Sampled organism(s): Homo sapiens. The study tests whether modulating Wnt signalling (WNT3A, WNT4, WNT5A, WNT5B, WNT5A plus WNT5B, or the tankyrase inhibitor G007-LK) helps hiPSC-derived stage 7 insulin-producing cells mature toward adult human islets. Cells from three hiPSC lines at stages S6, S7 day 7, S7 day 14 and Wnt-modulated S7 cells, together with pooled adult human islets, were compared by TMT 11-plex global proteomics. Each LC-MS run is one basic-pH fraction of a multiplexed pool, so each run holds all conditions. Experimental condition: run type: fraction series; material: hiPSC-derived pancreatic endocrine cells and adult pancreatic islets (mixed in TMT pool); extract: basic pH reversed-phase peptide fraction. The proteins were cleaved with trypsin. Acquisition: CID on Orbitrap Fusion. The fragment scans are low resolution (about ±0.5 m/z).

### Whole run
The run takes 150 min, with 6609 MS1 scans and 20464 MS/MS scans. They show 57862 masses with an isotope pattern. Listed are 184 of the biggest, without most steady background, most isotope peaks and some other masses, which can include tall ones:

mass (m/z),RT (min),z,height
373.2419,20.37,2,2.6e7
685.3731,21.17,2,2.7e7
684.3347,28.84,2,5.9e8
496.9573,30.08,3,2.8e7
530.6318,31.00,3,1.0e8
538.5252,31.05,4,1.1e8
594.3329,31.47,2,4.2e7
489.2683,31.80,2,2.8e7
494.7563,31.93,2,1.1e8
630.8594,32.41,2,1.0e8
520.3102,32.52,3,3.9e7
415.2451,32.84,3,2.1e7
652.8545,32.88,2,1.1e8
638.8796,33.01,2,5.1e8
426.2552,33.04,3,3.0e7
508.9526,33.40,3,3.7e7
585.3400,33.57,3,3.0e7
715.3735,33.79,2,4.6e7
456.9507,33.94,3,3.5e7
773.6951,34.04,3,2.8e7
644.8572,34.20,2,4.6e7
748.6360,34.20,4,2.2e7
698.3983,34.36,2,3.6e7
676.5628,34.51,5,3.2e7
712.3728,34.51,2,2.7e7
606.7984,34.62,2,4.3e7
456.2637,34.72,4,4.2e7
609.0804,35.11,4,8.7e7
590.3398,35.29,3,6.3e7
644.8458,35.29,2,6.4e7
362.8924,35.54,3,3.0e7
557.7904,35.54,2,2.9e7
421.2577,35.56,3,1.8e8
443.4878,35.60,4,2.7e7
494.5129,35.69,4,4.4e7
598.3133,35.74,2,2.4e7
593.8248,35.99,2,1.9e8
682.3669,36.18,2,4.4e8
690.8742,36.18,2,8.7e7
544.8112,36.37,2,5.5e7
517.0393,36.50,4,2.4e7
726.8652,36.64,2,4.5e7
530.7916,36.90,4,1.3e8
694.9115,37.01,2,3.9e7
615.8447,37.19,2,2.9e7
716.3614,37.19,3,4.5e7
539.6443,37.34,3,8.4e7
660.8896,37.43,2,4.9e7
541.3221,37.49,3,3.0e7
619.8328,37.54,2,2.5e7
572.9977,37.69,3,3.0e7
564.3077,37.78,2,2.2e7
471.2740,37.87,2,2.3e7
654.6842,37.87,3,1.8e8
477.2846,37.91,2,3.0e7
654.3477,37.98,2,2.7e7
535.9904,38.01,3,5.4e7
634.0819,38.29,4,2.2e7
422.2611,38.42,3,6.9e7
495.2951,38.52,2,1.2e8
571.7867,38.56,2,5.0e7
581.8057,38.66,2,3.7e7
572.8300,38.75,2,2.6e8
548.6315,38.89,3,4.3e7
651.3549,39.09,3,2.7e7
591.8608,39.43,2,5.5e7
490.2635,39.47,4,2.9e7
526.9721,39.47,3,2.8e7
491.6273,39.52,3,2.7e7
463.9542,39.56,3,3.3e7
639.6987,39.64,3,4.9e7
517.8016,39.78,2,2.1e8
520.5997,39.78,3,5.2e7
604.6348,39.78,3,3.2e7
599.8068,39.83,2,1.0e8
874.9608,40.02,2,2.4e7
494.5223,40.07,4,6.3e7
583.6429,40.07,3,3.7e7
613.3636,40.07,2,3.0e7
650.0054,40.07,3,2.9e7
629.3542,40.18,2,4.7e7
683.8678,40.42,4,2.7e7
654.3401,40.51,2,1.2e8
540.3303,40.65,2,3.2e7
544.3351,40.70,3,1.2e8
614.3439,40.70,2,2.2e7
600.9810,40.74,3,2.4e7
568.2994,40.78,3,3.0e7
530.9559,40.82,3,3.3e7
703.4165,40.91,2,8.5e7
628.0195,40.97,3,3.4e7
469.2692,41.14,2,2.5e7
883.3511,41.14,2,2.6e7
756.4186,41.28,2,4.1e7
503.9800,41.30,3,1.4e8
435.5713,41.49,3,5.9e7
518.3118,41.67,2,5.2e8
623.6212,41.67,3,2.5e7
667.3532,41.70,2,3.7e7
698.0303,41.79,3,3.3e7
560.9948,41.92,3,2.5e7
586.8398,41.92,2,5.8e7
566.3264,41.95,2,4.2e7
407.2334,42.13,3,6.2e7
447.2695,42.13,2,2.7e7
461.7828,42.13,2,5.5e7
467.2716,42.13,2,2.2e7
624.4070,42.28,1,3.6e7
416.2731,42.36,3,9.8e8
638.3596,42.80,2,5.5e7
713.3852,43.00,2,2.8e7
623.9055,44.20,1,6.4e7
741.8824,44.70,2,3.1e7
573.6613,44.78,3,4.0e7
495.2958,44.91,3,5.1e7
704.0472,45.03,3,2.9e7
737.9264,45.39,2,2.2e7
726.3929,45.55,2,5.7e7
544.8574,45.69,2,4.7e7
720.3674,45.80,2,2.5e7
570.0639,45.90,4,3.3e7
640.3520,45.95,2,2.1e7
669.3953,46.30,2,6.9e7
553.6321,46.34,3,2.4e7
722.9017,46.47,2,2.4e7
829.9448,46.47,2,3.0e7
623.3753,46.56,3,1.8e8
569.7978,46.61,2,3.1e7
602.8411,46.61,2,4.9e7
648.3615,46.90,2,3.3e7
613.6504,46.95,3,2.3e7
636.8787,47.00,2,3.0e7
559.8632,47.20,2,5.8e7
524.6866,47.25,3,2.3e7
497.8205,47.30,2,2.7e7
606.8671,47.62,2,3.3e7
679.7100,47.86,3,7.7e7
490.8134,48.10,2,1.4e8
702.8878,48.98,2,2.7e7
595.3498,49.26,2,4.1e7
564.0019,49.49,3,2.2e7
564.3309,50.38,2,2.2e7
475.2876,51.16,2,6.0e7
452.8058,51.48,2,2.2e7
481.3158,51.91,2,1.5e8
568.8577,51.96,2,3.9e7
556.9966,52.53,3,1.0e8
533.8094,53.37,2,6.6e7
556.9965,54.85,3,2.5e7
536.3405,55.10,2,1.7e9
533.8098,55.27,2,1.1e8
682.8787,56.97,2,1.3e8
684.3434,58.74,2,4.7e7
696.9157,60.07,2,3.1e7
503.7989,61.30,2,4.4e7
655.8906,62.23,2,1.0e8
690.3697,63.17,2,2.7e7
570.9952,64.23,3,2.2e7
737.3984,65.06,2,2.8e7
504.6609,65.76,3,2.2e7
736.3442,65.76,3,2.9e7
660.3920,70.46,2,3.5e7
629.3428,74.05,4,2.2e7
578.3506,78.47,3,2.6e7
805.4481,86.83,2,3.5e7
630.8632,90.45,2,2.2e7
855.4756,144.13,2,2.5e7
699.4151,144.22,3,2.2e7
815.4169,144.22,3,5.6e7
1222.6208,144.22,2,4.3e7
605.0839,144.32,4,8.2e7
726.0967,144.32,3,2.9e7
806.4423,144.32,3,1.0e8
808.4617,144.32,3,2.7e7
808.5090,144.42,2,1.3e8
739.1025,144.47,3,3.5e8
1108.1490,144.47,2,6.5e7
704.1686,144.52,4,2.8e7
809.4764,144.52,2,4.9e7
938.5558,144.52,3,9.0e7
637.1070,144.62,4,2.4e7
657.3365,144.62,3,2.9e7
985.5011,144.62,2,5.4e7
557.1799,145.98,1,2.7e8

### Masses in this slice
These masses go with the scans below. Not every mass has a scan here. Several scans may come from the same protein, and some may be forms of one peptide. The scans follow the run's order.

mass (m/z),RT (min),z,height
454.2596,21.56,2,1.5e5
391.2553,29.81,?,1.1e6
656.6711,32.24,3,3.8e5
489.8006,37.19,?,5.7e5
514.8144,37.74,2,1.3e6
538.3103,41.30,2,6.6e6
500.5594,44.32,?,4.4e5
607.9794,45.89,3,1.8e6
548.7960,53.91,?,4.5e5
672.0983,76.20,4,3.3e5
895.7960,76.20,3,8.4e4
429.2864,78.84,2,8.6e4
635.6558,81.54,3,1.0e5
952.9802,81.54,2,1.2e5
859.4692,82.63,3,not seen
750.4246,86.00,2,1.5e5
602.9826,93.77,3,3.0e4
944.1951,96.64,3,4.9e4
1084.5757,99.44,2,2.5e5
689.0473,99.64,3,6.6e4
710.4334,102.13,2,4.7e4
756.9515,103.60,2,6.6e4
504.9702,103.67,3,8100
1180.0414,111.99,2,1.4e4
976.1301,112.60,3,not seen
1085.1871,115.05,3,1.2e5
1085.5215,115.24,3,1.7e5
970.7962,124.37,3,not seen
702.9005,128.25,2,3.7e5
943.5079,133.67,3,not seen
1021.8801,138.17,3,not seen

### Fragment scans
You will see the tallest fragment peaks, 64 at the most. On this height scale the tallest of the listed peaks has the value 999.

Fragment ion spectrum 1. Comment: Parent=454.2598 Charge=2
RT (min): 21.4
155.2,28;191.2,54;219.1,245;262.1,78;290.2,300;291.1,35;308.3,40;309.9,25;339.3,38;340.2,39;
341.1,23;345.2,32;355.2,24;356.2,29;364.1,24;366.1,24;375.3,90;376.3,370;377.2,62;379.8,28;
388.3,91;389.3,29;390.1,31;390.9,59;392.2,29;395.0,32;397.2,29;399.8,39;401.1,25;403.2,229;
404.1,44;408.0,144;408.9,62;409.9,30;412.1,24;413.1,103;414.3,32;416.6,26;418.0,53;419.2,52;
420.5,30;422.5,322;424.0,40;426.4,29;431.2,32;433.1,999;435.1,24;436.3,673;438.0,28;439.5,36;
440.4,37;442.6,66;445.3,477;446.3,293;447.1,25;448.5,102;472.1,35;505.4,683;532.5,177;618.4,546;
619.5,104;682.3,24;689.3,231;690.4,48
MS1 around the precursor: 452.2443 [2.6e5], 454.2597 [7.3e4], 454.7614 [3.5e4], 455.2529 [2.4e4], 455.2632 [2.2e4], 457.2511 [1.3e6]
Labelled peaks: no ion series assigned
Shortlist: no confident match

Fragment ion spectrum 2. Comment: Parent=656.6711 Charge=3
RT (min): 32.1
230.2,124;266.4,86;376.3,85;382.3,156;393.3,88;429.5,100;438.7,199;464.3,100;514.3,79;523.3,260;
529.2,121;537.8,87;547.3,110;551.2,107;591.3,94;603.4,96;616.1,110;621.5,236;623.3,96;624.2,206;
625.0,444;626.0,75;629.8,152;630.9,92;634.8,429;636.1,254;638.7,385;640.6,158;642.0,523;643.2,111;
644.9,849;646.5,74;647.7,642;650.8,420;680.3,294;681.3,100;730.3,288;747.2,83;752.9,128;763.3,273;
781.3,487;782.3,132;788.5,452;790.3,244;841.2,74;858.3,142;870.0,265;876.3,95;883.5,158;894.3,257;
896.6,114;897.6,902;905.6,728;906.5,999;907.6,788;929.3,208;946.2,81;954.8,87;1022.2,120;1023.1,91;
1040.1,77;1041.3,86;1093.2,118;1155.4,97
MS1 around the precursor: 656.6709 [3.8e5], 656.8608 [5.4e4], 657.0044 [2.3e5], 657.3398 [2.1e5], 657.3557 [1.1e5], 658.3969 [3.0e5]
Labelled peaks:
  747.2 y6
  946.2 y8
  537.8 y9^2
  644.9 y11^2
  752.9 y13^2
  788.5 y14^2
  393.3 b1
  464.3 b2
  551.2 b3
  680.3 b4
  781.3 b5
  894.3 b6
  547.3 b8^2
  897.6 b14^2
  514.3 y4-NH3
  730.3 y6-NH3
  763.3 b5-H2O
  650.8 prec-H2O^3
  681.3 b4+i
  782.3 b5+i
Shortlist: {"[TMT6plex]-YASETLQAQSEEARR": "firm, 99%"}

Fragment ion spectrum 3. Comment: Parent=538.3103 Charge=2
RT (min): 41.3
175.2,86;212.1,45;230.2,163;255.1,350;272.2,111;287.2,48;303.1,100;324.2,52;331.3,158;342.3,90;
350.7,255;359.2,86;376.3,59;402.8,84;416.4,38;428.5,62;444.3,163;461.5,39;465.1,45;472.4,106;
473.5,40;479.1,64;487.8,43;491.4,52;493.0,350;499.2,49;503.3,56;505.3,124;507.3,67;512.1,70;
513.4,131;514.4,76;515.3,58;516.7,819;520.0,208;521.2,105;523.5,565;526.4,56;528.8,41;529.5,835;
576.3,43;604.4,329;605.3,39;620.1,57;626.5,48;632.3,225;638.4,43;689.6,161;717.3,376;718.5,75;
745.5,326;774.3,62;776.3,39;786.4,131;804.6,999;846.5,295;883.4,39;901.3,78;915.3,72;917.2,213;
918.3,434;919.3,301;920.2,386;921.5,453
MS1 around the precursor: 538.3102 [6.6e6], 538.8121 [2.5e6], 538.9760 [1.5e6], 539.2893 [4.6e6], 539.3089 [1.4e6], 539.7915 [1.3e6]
Labelled peaks:
  175.2 y1
  272.2 y2
  359.2 y3
  472.4 y4
  632.3 y5
  745.5 y6
  331.3 b1
  444.3 b2
  604.4 b3
  717.3 b4
  804.6 b5
  255.1 y2-NH3
  342.3 y3-NH3
  786.4 b5-H2O
  303.1 a1
  416.4 a2
  576.3 a3
  529.5 prec-H2O^2
  473.5 y4+i
  605.3 b3+i
  718.5 b4+i
Shortlist: {"[TMT6plex]-TLC[Carbamidomethyl]ISPR": "firm, 99%"}

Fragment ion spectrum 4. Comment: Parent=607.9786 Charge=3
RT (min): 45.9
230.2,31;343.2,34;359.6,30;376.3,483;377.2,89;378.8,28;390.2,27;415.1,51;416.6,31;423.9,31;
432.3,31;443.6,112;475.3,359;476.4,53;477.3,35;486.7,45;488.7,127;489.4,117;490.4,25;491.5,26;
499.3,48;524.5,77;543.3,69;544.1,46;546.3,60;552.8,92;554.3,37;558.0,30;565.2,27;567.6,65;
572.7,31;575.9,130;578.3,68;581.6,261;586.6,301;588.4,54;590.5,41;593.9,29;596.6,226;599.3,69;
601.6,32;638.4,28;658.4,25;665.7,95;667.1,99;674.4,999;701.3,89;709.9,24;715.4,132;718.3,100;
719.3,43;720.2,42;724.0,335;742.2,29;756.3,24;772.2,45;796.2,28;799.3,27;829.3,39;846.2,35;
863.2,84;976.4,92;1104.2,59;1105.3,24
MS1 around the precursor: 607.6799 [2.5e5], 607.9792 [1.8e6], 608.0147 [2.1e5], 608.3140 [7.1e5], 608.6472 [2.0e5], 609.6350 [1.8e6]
Labelled peaks:
  376.3 y1
  475.3 y2
  718.3 y4
  390.2 b1
  863.2 b5
  432.3 b5^2
  976.4 b6
  488.7 b6^2
  552.8 b7^2
  674.4 b9^2
  724.0 b10^2
  701.3 y4-NH3
  578.3 a3
  665.7 b9-H2O^2 or b9-NH3^2
  377.2 y1+i
  476.4 y2+i
  719.3 y4+i
Shortlist: {"[TMT6plex]-C[Carbamidomethyl]SEPC[Carbamidomethyl]LQNEVK[TMT6plex]": "firm, 99%"}

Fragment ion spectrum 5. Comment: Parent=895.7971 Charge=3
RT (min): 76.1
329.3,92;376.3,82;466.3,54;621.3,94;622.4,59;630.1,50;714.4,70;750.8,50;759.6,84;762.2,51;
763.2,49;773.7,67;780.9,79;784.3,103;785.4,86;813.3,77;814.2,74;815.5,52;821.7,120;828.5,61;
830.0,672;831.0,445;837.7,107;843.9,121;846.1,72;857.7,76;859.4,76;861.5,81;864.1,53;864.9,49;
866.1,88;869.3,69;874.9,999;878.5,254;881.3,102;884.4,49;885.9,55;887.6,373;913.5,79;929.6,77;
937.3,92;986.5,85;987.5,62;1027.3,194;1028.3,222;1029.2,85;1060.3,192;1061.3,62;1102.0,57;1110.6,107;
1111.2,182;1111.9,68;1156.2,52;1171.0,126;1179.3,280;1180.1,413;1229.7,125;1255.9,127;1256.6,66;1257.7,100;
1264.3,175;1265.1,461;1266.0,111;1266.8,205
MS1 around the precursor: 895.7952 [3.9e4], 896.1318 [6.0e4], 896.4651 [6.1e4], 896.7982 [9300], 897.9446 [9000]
Labelled peaks:
  376.3 y1
  621.3 y4
  784.3 y5
  830.0 y12^2
  887.6 y13^2
  937.3 y14^2
  986.5 y15^2
  1060.3 y16^2
  1110.6 y17^2
  1179.3 y18^2
  329.3 b1
  466.3 b2
  714.4 b4
  837.7 b12^2
  878.5 y13-H2O^2
  828.5 b12-H2O^2
  885.9 b13-H2O^2
Shortlist: {"[TMT6plex]-VHTFVVDC[Carbamidomethyl]SNREDIYSSAK[TMT6plex]": "firm, 99%"}

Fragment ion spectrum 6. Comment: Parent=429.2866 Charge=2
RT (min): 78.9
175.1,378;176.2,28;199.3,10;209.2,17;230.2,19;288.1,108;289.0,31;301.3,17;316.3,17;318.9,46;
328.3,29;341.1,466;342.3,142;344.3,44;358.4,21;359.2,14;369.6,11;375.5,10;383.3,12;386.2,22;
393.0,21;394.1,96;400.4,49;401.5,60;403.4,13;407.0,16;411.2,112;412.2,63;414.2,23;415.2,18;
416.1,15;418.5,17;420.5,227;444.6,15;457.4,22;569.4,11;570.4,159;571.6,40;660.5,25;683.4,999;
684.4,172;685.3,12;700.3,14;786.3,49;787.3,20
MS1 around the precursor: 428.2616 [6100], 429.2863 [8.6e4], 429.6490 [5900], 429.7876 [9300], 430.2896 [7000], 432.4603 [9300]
Labelled peaks: no ion series assigned
Shortlist: no reliable match

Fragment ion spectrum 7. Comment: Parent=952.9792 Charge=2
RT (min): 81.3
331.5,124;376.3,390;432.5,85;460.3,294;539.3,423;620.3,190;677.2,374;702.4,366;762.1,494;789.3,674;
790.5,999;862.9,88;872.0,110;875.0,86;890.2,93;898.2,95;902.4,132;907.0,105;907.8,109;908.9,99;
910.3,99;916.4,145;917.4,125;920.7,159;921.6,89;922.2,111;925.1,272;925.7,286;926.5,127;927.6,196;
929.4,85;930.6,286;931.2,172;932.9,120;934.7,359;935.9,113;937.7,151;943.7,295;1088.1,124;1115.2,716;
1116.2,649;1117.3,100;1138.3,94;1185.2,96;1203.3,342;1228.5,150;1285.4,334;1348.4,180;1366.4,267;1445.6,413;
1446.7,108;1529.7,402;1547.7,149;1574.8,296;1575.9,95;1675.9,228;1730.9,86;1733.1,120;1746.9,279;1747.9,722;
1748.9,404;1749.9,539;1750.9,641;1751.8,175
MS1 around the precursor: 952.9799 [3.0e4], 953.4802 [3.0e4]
Labelled peaks:
  376.3 y1
  539.3 y2
  702.4 y3
  789.3 y4
  1228.5 y7
  1285.4 y8
  1445.6 y9
  1574.8 y10
  460.3 b2
  620.3 b3
  677.2 b4
  790.5 b5
  1366.4 b9
  1529.7 b10
  1446.7 y9+i
  1575.9 y10+i
Shortlist: {"[TMT6plex]-TEC[Carbamidomethyl]GLYYSYYK[TMT6plex]": "firm, 99%"}

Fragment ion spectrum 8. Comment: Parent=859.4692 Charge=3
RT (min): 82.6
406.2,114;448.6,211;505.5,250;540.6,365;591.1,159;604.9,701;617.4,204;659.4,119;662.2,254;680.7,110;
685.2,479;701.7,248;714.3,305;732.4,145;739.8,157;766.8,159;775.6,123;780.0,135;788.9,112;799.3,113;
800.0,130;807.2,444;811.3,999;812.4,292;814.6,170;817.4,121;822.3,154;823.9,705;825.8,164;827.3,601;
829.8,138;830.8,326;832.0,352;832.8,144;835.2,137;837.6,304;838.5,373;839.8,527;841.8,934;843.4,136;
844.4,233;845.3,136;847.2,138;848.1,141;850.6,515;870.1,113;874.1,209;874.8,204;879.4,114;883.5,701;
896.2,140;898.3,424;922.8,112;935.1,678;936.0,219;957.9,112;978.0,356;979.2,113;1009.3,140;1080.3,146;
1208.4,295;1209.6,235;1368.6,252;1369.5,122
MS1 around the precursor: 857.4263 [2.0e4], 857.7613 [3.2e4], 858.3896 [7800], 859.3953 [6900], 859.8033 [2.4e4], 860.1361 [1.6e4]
Labelled peaks:
  714.3 y5
  811.3 y6
  406.2 y6^2
  898.3 y7
  1368.6 y12
  685.2 y12^2
  957.9 y17^2
  591.1 b3
  662.2 b4
  448.6 b6^2
  540.6 b8^2
  1208.4 b9
  604.9 b9^2
  732.4 b12^2
  839.8 b14^2
  883.5 b15^2
  766.8 b13-H2O^2
  830.8 b14-H2O^2
  922.8 b16-H2O^2
  812.4 y6+i
  1209.6 b9+i
  1369.5 y12+i
Shortlist: {"[TMT6plex]-DFVAPHLAQPTGSQSPPPGSK[TMT6plex]": "firm, 99%"}

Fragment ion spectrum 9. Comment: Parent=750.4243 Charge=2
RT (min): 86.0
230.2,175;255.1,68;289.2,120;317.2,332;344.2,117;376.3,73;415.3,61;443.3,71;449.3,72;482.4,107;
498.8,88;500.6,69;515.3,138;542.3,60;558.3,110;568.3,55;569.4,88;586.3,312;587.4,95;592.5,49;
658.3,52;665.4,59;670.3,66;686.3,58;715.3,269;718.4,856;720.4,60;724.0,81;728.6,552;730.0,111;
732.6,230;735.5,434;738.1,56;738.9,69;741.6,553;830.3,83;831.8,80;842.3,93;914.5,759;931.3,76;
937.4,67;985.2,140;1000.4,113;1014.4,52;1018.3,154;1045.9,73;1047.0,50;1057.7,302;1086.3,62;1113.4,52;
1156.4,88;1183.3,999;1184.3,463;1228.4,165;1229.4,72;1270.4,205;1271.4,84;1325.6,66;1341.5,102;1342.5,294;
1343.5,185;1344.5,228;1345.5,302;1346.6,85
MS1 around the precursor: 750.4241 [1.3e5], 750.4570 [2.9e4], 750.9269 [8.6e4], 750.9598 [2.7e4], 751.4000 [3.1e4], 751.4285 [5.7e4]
Labelled peaks:
  482.4 y4
  569.4 y5
  670.3 y6
  914.5 y8
  985.2 y9
  1086.3 y10
  1183.3 y11
  317.2 b1
  515.3 b3
  586.3 b4
  830.3 b6
  931.3 b7
  1018.3 b8
  1228.4 b10
  1325.6 b11
  255.1 y2-NH3
  568.3 b4-H2O
  665.4 b5-H2O
  1000.4 b8-H2O
  289.2 a1
  558.3 a4
  741.6 prec-H2O^2
  587.4 b4+i
  1184.3 y11+i
  1229.4 b10+i
Shortlist: {"[TMT6plex]-SPTAPFTSPLPR": "firm, 99%"}

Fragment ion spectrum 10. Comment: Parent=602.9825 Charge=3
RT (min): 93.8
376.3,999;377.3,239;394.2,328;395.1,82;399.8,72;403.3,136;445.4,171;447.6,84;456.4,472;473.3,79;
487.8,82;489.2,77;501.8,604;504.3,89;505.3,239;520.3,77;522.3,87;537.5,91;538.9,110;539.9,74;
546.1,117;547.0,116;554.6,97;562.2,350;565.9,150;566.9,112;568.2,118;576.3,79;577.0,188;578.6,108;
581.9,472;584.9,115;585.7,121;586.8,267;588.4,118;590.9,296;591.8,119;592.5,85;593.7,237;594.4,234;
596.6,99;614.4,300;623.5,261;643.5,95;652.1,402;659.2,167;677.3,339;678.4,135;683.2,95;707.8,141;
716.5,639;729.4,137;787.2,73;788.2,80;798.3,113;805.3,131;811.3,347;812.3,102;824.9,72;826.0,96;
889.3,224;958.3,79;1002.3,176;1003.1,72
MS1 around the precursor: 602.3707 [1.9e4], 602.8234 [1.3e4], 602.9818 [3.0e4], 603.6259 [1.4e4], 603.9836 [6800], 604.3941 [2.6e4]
Labelled peaks:
  376.3 y1
  505.3 y2
  562.2 y3
  677.3 y4
  805.3 y5
  403.3 y5^2
  614.4 b4
  729.4 b5
  889.3 b6
  445.4 b6^2
  501.8 b7^2
  565.9 b8^2
  623.5 b9^2
  652.1 b10^2
  716.5 b11^2
  788.2 y5-NH3
  473.3 a3
  377.3 y1+i
  678.4 y4+i
Shortlist: {"[TMT6plex]-GDVLDC[Carbamidomethyl]LQDGEK[TMT6plex]": "firm, 99%"}

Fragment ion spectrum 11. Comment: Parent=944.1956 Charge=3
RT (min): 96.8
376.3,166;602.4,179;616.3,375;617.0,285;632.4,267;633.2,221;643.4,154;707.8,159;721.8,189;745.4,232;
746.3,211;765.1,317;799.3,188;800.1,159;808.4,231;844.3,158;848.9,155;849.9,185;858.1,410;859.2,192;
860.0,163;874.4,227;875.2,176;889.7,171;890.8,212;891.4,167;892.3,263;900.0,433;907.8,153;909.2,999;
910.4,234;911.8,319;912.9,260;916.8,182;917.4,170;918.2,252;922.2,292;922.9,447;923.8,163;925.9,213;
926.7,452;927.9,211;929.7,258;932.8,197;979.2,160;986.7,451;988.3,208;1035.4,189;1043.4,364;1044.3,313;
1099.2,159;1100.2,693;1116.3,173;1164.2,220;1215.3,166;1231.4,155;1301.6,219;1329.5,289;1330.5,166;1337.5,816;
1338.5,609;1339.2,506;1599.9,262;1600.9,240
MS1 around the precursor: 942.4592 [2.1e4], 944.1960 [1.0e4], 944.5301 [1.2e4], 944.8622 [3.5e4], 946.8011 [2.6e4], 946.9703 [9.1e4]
Labelled peaks:
  376.3 y1
  632.4 y3
  745.4 y4
  1599.9 y12
  979.2 y13^2
  1043.4 y14^2
  874.4 b5
  765.1 b9^2
  808.4 b10^2
  858.1 b11^2
  922.2 b12^2
  986.7 b13^2
  1164.2 b16^2
  616.3 b6^2 or b3-NH3
  1600.9 y12+i
Shortlist: {"[TMT6plex]-C[Carbamidomethyl]ENIQK[TMT6plex]PLSSVQENIQQK[TMT6plex]": "firm, 99%"}

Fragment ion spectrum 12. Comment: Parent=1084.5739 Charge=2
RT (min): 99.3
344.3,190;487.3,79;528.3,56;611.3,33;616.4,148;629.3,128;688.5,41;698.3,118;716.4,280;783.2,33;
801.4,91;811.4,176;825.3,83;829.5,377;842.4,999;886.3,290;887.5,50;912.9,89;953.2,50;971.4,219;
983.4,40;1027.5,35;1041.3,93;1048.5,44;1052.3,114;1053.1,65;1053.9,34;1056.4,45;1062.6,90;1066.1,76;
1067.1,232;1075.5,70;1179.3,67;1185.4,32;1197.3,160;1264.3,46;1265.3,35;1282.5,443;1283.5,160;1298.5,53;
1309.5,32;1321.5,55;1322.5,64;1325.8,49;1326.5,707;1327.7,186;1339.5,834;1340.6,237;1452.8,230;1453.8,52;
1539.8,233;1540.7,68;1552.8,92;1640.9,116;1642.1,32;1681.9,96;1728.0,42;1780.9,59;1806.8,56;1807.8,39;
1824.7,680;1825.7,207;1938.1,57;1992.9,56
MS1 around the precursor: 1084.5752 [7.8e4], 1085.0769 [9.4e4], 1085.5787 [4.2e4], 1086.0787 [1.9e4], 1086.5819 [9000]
Labelled peaks:
  487.3 y4
  616.4 y5
  842.4 y7
  971.4 y8
  1282.5 y11
  1339.5 y12
  1452.8 y13
  1539.8 y14
  1640.9 y15
  1728.0 y16
  1824.7 y17
  912.9 y17^2
  344.3 b1
  528.3 b3
  629.3 b4
  716.4 b5
  829.5 b6
  886.3 b7
  983.4 b8
  1326.5 b11
  1552.8 b13
  1681.9 b14
  1780.9 b15
  825.3 y7-NH3
  1321.5 y12-H2O
  1806.8 y17-H2O
  611.3 b4-H2O
  698.3 b5-H2O
  811.4 b6-H2O
  1309.5 b11-NH3
  688.5 a5
  801.4 a6
  1075.5 prec-H2O^2
  887.5 b7+i
  1283.5 y11+i
  1340.6 y12+i
  1453.8 y13+i
  1540.7 y14+i
  1807.8 y17-H2O+i
  1825.7 y17+i
Shortlist: {"[TMT6plex]-NPSTSLGPTLEPEEVVNR": "firm, 99%"}

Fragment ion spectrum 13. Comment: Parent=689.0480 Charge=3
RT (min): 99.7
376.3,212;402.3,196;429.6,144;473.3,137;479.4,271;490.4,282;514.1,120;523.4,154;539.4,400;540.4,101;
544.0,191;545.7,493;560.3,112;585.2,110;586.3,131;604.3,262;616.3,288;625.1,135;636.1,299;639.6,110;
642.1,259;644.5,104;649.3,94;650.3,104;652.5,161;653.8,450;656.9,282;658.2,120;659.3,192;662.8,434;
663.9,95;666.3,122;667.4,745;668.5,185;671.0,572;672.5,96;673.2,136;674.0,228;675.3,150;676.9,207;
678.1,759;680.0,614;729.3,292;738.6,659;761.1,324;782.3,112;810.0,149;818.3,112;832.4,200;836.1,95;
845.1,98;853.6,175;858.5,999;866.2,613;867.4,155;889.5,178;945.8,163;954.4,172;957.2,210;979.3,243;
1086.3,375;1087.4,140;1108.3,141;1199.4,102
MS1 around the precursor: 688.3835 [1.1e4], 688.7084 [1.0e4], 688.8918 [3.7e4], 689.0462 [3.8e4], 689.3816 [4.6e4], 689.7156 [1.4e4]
Labelled peaks:
  539.4 y4
  667.4 y5
  738.6 y6
  866.2 y7
  490.4 y8^2
  604.3 y10^2
  761.1 y13^2
  818.3 y14^2
  616.3 b4
  729.3 b5
  858.5 b6
  544.0 b8^2
  832.4 b13^2
  889.5 b14^2
  649.3 y5-H2O
  650.3 y5-NH3
  402.3 y3 or a2
  540.4 y4+i
  668.5 y5+i
Shortlist: {"[TMT6plex]-TVN[Deamidated]ALEVELQAQHNLR": "good, 95%"}

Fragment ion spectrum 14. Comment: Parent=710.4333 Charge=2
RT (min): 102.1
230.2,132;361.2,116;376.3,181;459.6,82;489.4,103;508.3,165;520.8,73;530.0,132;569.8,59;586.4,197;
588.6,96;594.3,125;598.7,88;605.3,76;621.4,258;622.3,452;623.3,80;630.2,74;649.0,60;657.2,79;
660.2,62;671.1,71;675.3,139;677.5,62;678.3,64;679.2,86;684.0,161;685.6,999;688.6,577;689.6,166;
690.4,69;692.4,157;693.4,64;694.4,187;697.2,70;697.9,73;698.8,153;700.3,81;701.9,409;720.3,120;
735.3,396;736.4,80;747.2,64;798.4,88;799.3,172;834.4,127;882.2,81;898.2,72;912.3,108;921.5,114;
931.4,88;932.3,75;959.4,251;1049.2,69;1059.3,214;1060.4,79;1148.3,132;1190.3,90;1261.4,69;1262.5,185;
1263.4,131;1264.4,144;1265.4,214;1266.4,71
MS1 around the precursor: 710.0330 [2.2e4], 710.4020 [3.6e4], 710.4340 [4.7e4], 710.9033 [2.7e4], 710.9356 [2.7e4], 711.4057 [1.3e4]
Labelled peaks:
  376.3 y1
  489.4 y2
  588.6 y3
  685.6 y4
  798.4 y5
  622.3 b3
  735.3 b4
  931.4 b6
  605.3 b3-NH3
  594.3 a3
  701.9 prec-H2O^2
  623.3 b3+i
  736.4 b4+i
Shortlist: {"[TMT6plex]-DNYIPVIK[TMT6plex]": "firm, 99%"}

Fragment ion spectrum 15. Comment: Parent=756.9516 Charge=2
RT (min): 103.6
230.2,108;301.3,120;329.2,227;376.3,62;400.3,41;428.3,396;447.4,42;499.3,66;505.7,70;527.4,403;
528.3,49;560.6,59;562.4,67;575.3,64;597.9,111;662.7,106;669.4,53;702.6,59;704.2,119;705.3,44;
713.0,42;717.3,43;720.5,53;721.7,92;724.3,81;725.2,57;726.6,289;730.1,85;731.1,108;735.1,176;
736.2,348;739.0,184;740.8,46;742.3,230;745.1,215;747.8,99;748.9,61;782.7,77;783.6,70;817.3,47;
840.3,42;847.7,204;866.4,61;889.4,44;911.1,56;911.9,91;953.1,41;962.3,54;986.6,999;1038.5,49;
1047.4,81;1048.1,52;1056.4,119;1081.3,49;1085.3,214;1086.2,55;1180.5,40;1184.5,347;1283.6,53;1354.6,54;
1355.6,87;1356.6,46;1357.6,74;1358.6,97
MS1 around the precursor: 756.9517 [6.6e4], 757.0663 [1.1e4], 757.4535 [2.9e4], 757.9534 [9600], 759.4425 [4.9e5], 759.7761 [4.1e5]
Labelled peaks:
  889.4 y9
  986.6 y10
  1184.5 y12
  329.2 b1
  428.3 b2
  527.4 b3
  866.4 b6
  742.3 y8-H2O
  301.3 a1
  400.3 a2
  499.3 a3
  747.8 prec-H2O^2
  528.3 b3+i
Shortlist: {"[TMT6plex]-VVVPELSAGVASR": "firm, 99%"}

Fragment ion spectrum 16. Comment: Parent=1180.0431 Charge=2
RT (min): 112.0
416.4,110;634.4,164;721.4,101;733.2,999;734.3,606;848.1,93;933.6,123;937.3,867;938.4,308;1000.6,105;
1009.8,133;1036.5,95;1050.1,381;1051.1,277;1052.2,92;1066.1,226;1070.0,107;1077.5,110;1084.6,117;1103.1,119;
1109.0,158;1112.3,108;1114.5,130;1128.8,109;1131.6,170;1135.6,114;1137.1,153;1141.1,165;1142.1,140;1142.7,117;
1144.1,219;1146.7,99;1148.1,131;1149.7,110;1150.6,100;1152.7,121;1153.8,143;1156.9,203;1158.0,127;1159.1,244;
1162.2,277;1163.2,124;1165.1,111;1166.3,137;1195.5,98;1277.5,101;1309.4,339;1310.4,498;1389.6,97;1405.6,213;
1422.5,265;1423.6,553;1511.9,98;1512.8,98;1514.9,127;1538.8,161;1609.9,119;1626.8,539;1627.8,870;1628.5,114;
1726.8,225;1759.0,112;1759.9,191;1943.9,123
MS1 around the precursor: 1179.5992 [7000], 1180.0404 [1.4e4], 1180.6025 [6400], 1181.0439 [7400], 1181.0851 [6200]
Labelled peaks:
  733.2 y6
  848.1 y7
  1050.1 y9
  1165.1 y10
  1422.5 y12
  1943.9 y17
  634.4 b4
  721.4 b5
  937.3 b7
  1066.1 b8
  1309.4 b10
  1626.8 b13
  734.3 y6+i
  938.4 b7+i
  1051.1 y9+i
Shortlist: {"[TMT6plex]-VSFASTDEQDAMDGELVC[Carbamidomethyl]R": "firm, 99%"}

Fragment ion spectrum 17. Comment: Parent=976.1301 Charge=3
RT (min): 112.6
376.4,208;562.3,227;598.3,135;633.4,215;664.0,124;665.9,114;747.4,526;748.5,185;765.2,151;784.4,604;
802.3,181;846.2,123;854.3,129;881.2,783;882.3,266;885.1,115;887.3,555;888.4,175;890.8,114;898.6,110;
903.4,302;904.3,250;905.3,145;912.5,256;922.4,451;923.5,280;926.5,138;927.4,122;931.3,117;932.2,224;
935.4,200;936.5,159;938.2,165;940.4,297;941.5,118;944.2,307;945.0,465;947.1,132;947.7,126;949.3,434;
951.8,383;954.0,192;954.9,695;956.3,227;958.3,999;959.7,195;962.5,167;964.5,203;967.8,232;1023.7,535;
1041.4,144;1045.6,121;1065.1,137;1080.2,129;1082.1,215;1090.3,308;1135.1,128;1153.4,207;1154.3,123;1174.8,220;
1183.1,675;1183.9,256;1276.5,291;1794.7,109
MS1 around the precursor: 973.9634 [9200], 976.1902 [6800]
Labelled peaks:
  376.4 y1
  562.3 y2
  633.4 y3
  747.4 y4
  846.2 y5
  903.4 y6
  1153.4 y8
  1023.7 y16^2
  1174.8 y19^2
  881.2 b6
  887.3 b14^2
  1041.4 b17^2
  1090.3 b18^2
  1183.1 b20^2
  1276.5 b21^2
  931.3 y14^2 or b15^2
  748.5 y4+i
  882.3 b6+i
  1154.3 y8+i
Shortlist: {"[TMT6plex]-DSM[Oxidation]SSQPSC[Carbamidomethyl]TGLNYSYGVNAWK[TMT6plex]": "firm, 99%"}

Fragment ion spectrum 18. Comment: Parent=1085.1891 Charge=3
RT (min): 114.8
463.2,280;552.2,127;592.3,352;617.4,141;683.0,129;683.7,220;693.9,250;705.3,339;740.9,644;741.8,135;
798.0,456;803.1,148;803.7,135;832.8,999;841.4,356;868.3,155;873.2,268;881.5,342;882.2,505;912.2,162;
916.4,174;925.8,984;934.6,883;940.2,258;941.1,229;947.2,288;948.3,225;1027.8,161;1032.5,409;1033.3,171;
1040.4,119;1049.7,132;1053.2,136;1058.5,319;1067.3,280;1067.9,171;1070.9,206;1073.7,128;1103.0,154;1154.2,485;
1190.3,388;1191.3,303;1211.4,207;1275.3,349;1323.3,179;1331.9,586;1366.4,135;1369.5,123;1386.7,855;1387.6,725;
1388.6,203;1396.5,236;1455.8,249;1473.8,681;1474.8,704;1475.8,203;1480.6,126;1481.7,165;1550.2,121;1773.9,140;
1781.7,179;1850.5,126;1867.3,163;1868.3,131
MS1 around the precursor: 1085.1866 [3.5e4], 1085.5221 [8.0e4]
Labelled peaks:
  463.2 y2
  592.3 y3
  705.3 y4
  1386.7 y10
  693.9 y10^2
  1473.8 y11
  1773.9 y14
  617.4 b4
  552.2 b7^2
  683.7 b9^2
  1480.6 b10
  740.9 b10^2
  798.0 b11^2
  841.4 b12^2
  934.6 b14^2
  1032.5 b16^2
  1154.2 b18^2
  1211.4 b19^2
  1275.3 b20^2
  1331.9 b21^2
  1396.5 b22^2
  1058.5 y7-H2O
  1369.5 y10-NH3
  1387.6 y10+i
  1474.8 y11+i
Shortlist: {"[TMT6plex]-DSGQWHYFDDNSVSPVNENQIESK[TMT6plex]": "firm, 99%"}

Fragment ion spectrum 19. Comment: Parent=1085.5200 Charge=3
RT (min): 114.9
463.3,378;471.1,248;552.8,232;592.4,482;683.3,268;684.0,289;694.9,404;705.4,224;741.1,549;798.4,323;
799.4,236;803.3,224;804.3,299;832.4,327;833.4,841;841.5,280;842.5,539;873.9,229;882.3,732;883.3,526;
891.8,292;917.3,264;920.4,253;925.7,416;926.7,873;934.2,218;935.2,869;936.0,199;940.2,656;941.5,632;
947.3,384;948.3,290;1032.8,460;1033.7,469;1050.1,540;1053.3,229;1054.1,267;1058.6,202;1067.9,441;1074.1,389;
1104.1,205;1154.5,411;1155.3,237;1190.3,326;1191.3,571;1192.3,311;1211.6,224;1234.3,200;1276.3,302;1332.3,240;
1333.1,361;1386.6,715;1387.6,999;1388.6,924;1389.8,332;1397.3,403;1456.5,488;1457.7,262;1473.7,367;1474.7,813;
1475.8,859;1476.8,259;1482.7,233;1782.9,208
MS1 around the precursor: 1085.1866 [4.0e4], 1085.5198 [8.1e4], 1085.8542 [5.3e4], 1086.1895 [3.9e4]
Against scan 18, the neutral mass is about 0.99 Da heavier. The peaks in common include scan 18's b18^2, b19^2, b21^2, y2, y3, y4, y10 and y11.
Labelled peaks:
  463.3 y2
  592.4 y3
  705.4 y4
  833.4 y5
  947.3 y6
  1190.3 y8
  1386.6 y10
  1473.7 y11
  804.3 b5
  552.8 b7^2
  684.0 b9^2
  798.4 b11^2
  891.8 b13^2
  935.2 b14^2
  1032.8 b16^2
  1154.5 b18^2
  1211.6 b19^2
  1332.3 b21^2
  1058.6 y7-H2O
  471.1 b6^2 or b3-H2O
  948.3 y6+i
Shortlist: {"[TMT6plex]-DSGQ[Deamidated]WHYFDDNSVSPVNENQIESK[TMT6plex]": "fair, 70%", "[TMT6plex]-DSGQWHYFDDN[Deamidated]SVSPVNENQIESK[TMT6plex]": "speculative, 15%"}
Same sequence; the site is what is uncertain.

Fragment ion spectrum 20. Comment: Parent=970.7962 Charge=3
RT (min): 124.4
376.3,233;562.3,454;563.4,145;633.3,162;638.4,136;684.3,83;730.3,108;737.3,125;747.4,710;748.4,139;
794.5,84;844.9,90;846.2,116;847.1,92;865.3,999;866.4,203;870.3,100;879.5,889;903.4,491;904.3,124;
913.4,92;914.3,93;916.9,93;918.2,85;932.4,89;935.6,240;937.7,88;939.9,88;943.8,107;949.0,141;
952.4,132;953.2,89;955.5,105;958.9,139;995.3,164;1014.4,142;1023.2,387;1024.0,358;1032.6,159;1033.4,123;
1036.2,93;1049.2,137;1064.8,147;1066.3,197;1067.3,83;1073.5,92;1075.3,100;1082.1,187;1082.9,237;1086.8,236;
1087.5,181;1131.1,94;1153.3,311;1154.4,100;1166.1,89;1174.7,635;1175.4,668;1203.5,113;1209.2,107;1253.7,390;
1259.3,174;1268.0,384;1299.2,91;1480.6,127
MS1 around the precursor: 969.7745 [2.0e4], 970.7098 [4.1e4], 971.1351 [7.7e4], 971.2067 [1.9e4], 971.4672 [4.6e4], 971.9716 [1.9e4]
Compared with scan 17, the neutral mass is about 16.00 Da lighter. Shared peaks include scan 17's y1, y2, y3, y4, y6, y8 and y19^2. Shifted by that mass, divided by the ion's charge: scan 17's b6 to 865.3, b14^2 to 879.5, b20^2 to 1175.4, b21^2 to 1268.0.
Labelled peaks:
  376.3 y1
  562.3 y2
  633.3 y3
  747.4 y4
  903.4 y6
  1066.3 y7
  1153.3 y8
  1023.2 y16^2
  1131.1 y18^2
  1174.7 y19^2
  737.3 b5
  865.3 b6
  1049.2 b8
  684.3 b11^2
  1480.6 b12
  879.5 b14^2
  1082.9 b18^2
  1175.4 b20^2
  1268.0 b21^2
  730.3 y4-NH3
  870.3 b14-H2O^2
  995.3 b16-H2O^2
  1073.5 b18-H2O^2
  563.4 y2+i
  748.4 y4+i
  866.4 b6+i
  904.3 y6+i
  1067.3 y7+i
  1154.4 y8+i
Shortlist: {"[TMT6plex]-DSMSSQPSC[Carbamidomethyl]TGLNYSYGVNAWK[TMT6plex]": "firm, 99%"}

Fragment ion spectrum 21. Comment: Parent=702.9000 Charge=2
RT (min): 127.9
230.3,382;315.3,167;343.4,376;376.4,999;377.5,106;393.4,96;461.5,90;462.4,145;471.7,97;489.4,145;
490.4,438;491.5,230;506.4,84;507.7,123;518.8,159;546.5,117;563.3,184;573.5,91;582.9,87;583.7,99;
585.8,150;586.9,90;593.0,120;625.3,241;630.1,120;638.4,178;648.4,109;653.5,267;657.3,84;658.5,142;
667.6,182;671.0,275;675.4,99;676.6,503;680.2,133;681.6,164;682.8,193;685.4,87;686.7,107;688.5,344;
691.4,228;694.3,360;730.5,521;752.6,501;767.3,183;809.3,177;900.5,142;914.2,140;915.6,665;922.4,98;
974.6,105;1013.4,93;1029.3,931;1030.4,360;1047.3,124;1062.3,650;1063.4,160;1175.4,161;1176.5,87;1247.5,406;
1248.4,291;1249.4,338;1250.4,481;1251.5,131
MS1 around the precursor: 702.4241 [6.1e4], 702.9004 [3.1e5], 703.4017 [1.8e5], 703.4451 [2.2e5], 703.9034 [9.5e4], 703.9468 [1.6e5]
Labelled peaks:
  376.4 y1
  638.4 y3
  752.6 y4
  915.6 y5
  1062.3 y6
  343.4 b1
  490.4 b2
  653.5 b3
  767.3 b4
  315.3 a1
  462.4 a2
  625.3 a3
  694.3 prec-H2O^2
  377.5 y1+i
  1063.4 y6+i
Shortlist: {"[TMT6plex]-LFYNFDK[TMT6plex]": "firm, 99%"}

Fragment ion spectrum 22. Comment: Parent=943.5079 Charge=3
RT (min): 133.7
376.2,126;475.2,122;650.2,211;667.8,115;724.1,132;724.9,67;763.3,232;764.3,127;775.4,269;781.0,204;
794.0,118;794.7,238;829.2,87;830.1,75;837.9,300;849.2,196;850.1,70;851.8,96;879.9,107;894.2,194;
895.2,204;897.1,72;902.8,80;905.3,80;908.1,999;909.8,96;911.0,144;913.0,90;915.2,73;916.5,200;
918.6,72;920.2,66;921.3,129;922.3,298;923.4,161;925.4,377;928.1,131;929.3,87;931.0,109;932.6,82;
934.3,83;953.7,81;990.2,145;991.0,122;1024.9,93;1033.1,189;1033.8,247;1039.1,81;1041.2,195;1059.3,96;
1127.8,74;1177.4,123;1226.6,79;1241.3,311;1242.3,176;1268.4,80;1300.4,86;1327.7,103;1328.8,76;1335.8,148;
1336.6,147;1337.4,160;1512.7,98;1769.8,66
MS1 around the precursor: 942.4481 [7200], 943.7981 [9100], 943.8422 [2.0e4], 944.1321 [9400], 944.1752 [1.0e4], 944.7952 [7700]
Labelled peaks:
  376.2 y1
  650.2 y3
  763.3 y4
  1041.2 y6
  1268.4 y8
  849.2 b6
  667.8 b8^2
  724.1 b9^2
  781.0 b10^2
  837.9 b11^2
  894.2 b12^2
  1033.8 b14^2
  1039.1 y13-H2O^2
  1769.8 b12-H2O
  764.3 y4+i
  850.1 b6+i
Shortlist: {"[TMT6plex]-DSQSSDK[TMT6plex]QILNIYDLC[Carbamidomethyl]NK[TMT6plex]": "firm, 99%"}

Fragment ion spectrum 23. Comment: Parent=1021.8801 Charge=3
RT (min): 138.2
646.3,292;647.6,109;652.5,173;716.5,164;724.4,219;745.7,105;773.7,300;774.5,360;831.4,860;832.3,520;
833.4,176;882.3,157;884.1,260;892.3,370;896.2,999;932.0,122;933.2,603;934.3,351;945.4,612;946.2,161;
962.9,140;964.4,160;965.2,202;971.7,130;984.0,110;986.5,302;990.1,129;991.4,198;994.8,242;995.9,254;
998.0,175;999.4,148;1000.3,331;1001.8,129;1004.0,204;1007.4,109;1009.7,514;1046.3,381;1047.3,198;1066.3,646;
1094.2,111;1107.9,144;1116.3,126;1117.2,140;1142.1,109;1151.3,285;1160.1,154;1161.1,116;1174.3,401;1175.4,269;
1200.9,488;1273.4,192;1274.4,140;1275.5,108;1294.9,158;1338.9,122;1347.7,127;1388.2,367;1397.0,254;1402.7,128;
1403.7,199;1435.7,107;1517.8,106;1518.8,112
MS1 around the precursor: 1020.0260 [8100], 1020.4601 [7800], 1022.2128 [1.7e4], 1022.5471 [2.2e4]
Labelled peaks:
  646.3 y6
  933.2 y9
  1046.3 y10
  1174.3 y11
  1273.4 y12
  1402.7 y13
  724.4 b5
  892.3 b7
  716.5 b12^2
  773.7 b13^2
  831.4 b14^2
  896.2 b15^2
  945.4 b16^2
  1009.7 b17^2
  1066.3 b18^2
  1116.3 b19^2
  1160.1 b20^2
  1397.0 b25^2
  1000.3 b17-H2O^2
  934.3 y9+i
  1047.3 y10+i
  1175.4 y11+i
  1274.4 y12+i
Shortlist: {"[TMT6plex]-RGAPLPAPALEEDDEVQITSVSTSVPR": "firm, 99%"}

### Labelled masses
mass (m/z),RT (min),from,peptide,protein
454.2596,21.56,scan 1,unassigned,-
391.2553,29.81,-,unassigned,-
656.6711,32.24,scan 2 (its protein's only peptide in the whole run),[TMT6plex]-YASETLQAQSEEARR,ISY1 (rests on one peptide)
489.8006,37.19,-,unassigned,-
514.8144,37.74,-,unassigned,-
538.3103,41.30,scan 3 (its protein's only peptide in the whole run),[TMT6plex]-TLC[Carbamidomethyl]ISPR,EXOSC7 (rests on one peptide)
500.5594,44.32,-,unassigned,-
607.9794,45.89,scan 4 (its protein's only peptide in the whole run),[TMT6plex]-C[Carbamidomethyl]SEPC[Carbamidomethyl]LQNEVK[TMT6plex],GRM2 (rests on one peptide)
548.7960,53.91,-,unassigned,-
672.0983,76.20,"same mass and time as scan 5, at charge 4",[TMT6plex]-VHTFVVDC[Carbamidomethyl]SNREDIYSSAK[TMT6plex],HSD17B11
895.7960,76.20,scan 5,[TMT6plex]-VHTFVVDC[Carbamidomethyl]SNREDIYSSAK[TMT6plex],HSD17B11
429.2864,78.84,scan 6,unassigned,-
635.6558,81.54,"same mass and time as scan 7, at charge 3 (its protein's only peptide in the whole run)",[TMT6plex]-TEC[Carbamidomethyl]GLYYSYYK[TMT6plex],DPY19L3 (rests on one peptide)
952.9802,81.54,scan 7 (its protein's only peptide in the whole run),[TMT6plex]-TEC[Carbamidomethyl]GLYYSYYK[TMT6plex],DPY19L3 (rests on one peptide)
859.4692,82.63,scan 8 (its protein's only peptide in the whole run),[TMT6plex]-DFVAPHLAQPTGSQSPPPGSK[TMT6plex],TBRG4 (rests on one peptide)
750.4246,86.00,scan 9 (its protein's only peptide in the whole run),[TMT6plex]-SPTAPFTSPLPR,PEX11G (rests on one peptide)
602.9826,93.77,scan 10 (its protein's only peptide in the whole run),[TMT6plex]-GDVLDC[Carbamidomethyl]LQDGEK[TMT6plex],AFP (rests on one peptide)
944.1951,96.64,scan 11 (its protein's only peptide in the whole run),[TMT6plex]-C[Carbamidomethyl]ENIQK[TMT6plex]PLSSVQENIQQK[TMT6plex],KIF11 (rests on one peptide)
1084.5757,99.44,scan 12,[TMT6plex]-NPSTSLGPTLEPEEVVNR,HSD17B11
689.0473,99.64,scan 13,[TMT6plex]-TVN[Deamidated]ALEVELQAQHNLR,-
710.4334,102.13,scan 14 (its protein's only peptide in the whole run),[TMT6plex]-DNYIPVIK[TMT6plex],RHOBTB3 (rests on one peptide)
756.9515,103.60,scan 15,[TMT6plex]-VVVPELSAGVASR,PHIP
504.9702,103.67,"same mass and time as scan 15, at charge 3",[TMT6plex]-VVVPELSAGVASR,PHIP
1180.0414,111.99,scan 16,[TMT6plex]-VSFASTDEQDAMDGELVC[Carbamidomethyl]R,XPO7
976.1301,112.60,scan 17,[TMT6plex]-DSM[Oxidation]SSQPSC[Carbamidomethyl]TGLNYSYGVNAWK[TMT6plex],ZMYM3
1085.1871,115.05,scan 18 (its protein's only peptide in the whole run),[TMT6plex]-DSGQWHYFDDNSVSPVNENQIESK[TMT6plex],USP11 (rests on one peptide)
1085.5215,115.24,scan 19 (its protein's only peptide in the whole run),[TMT6plex]-DSGQ[Deamidated]WHYFDDNSVSPVNENQIESK[TMT6plex] (site uncertain),USP11 (rests on one peptide)
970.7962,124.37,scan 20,[TMT6plex]-DSMSSQPSC[Carbamidomethyl]TGLNYSYGVNAWK[TMT6plex],ZMYM3
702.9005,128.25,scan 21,[TMT6plex]-LFYNFDK[TMT6plex],MSH6
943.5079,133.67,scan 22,[TMT6plex]-DSQSSDK[TMT6plex]QILNIYDLC[Carbamidomethyl]NK[TMT6plex],VPS11
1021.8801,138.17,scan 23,[TMT6plex]-RGAPLPAPALEEDDEVQITSVSTSVPR,RCOR2

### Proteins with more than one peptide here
- Scans 5 and 12: 2 peptides of Estradiol 17-beta-dehydrogenase 11 (HSD17B11, Q8NBQ5). These scans cover residues 87-105 and 228-245 of its 300 residues.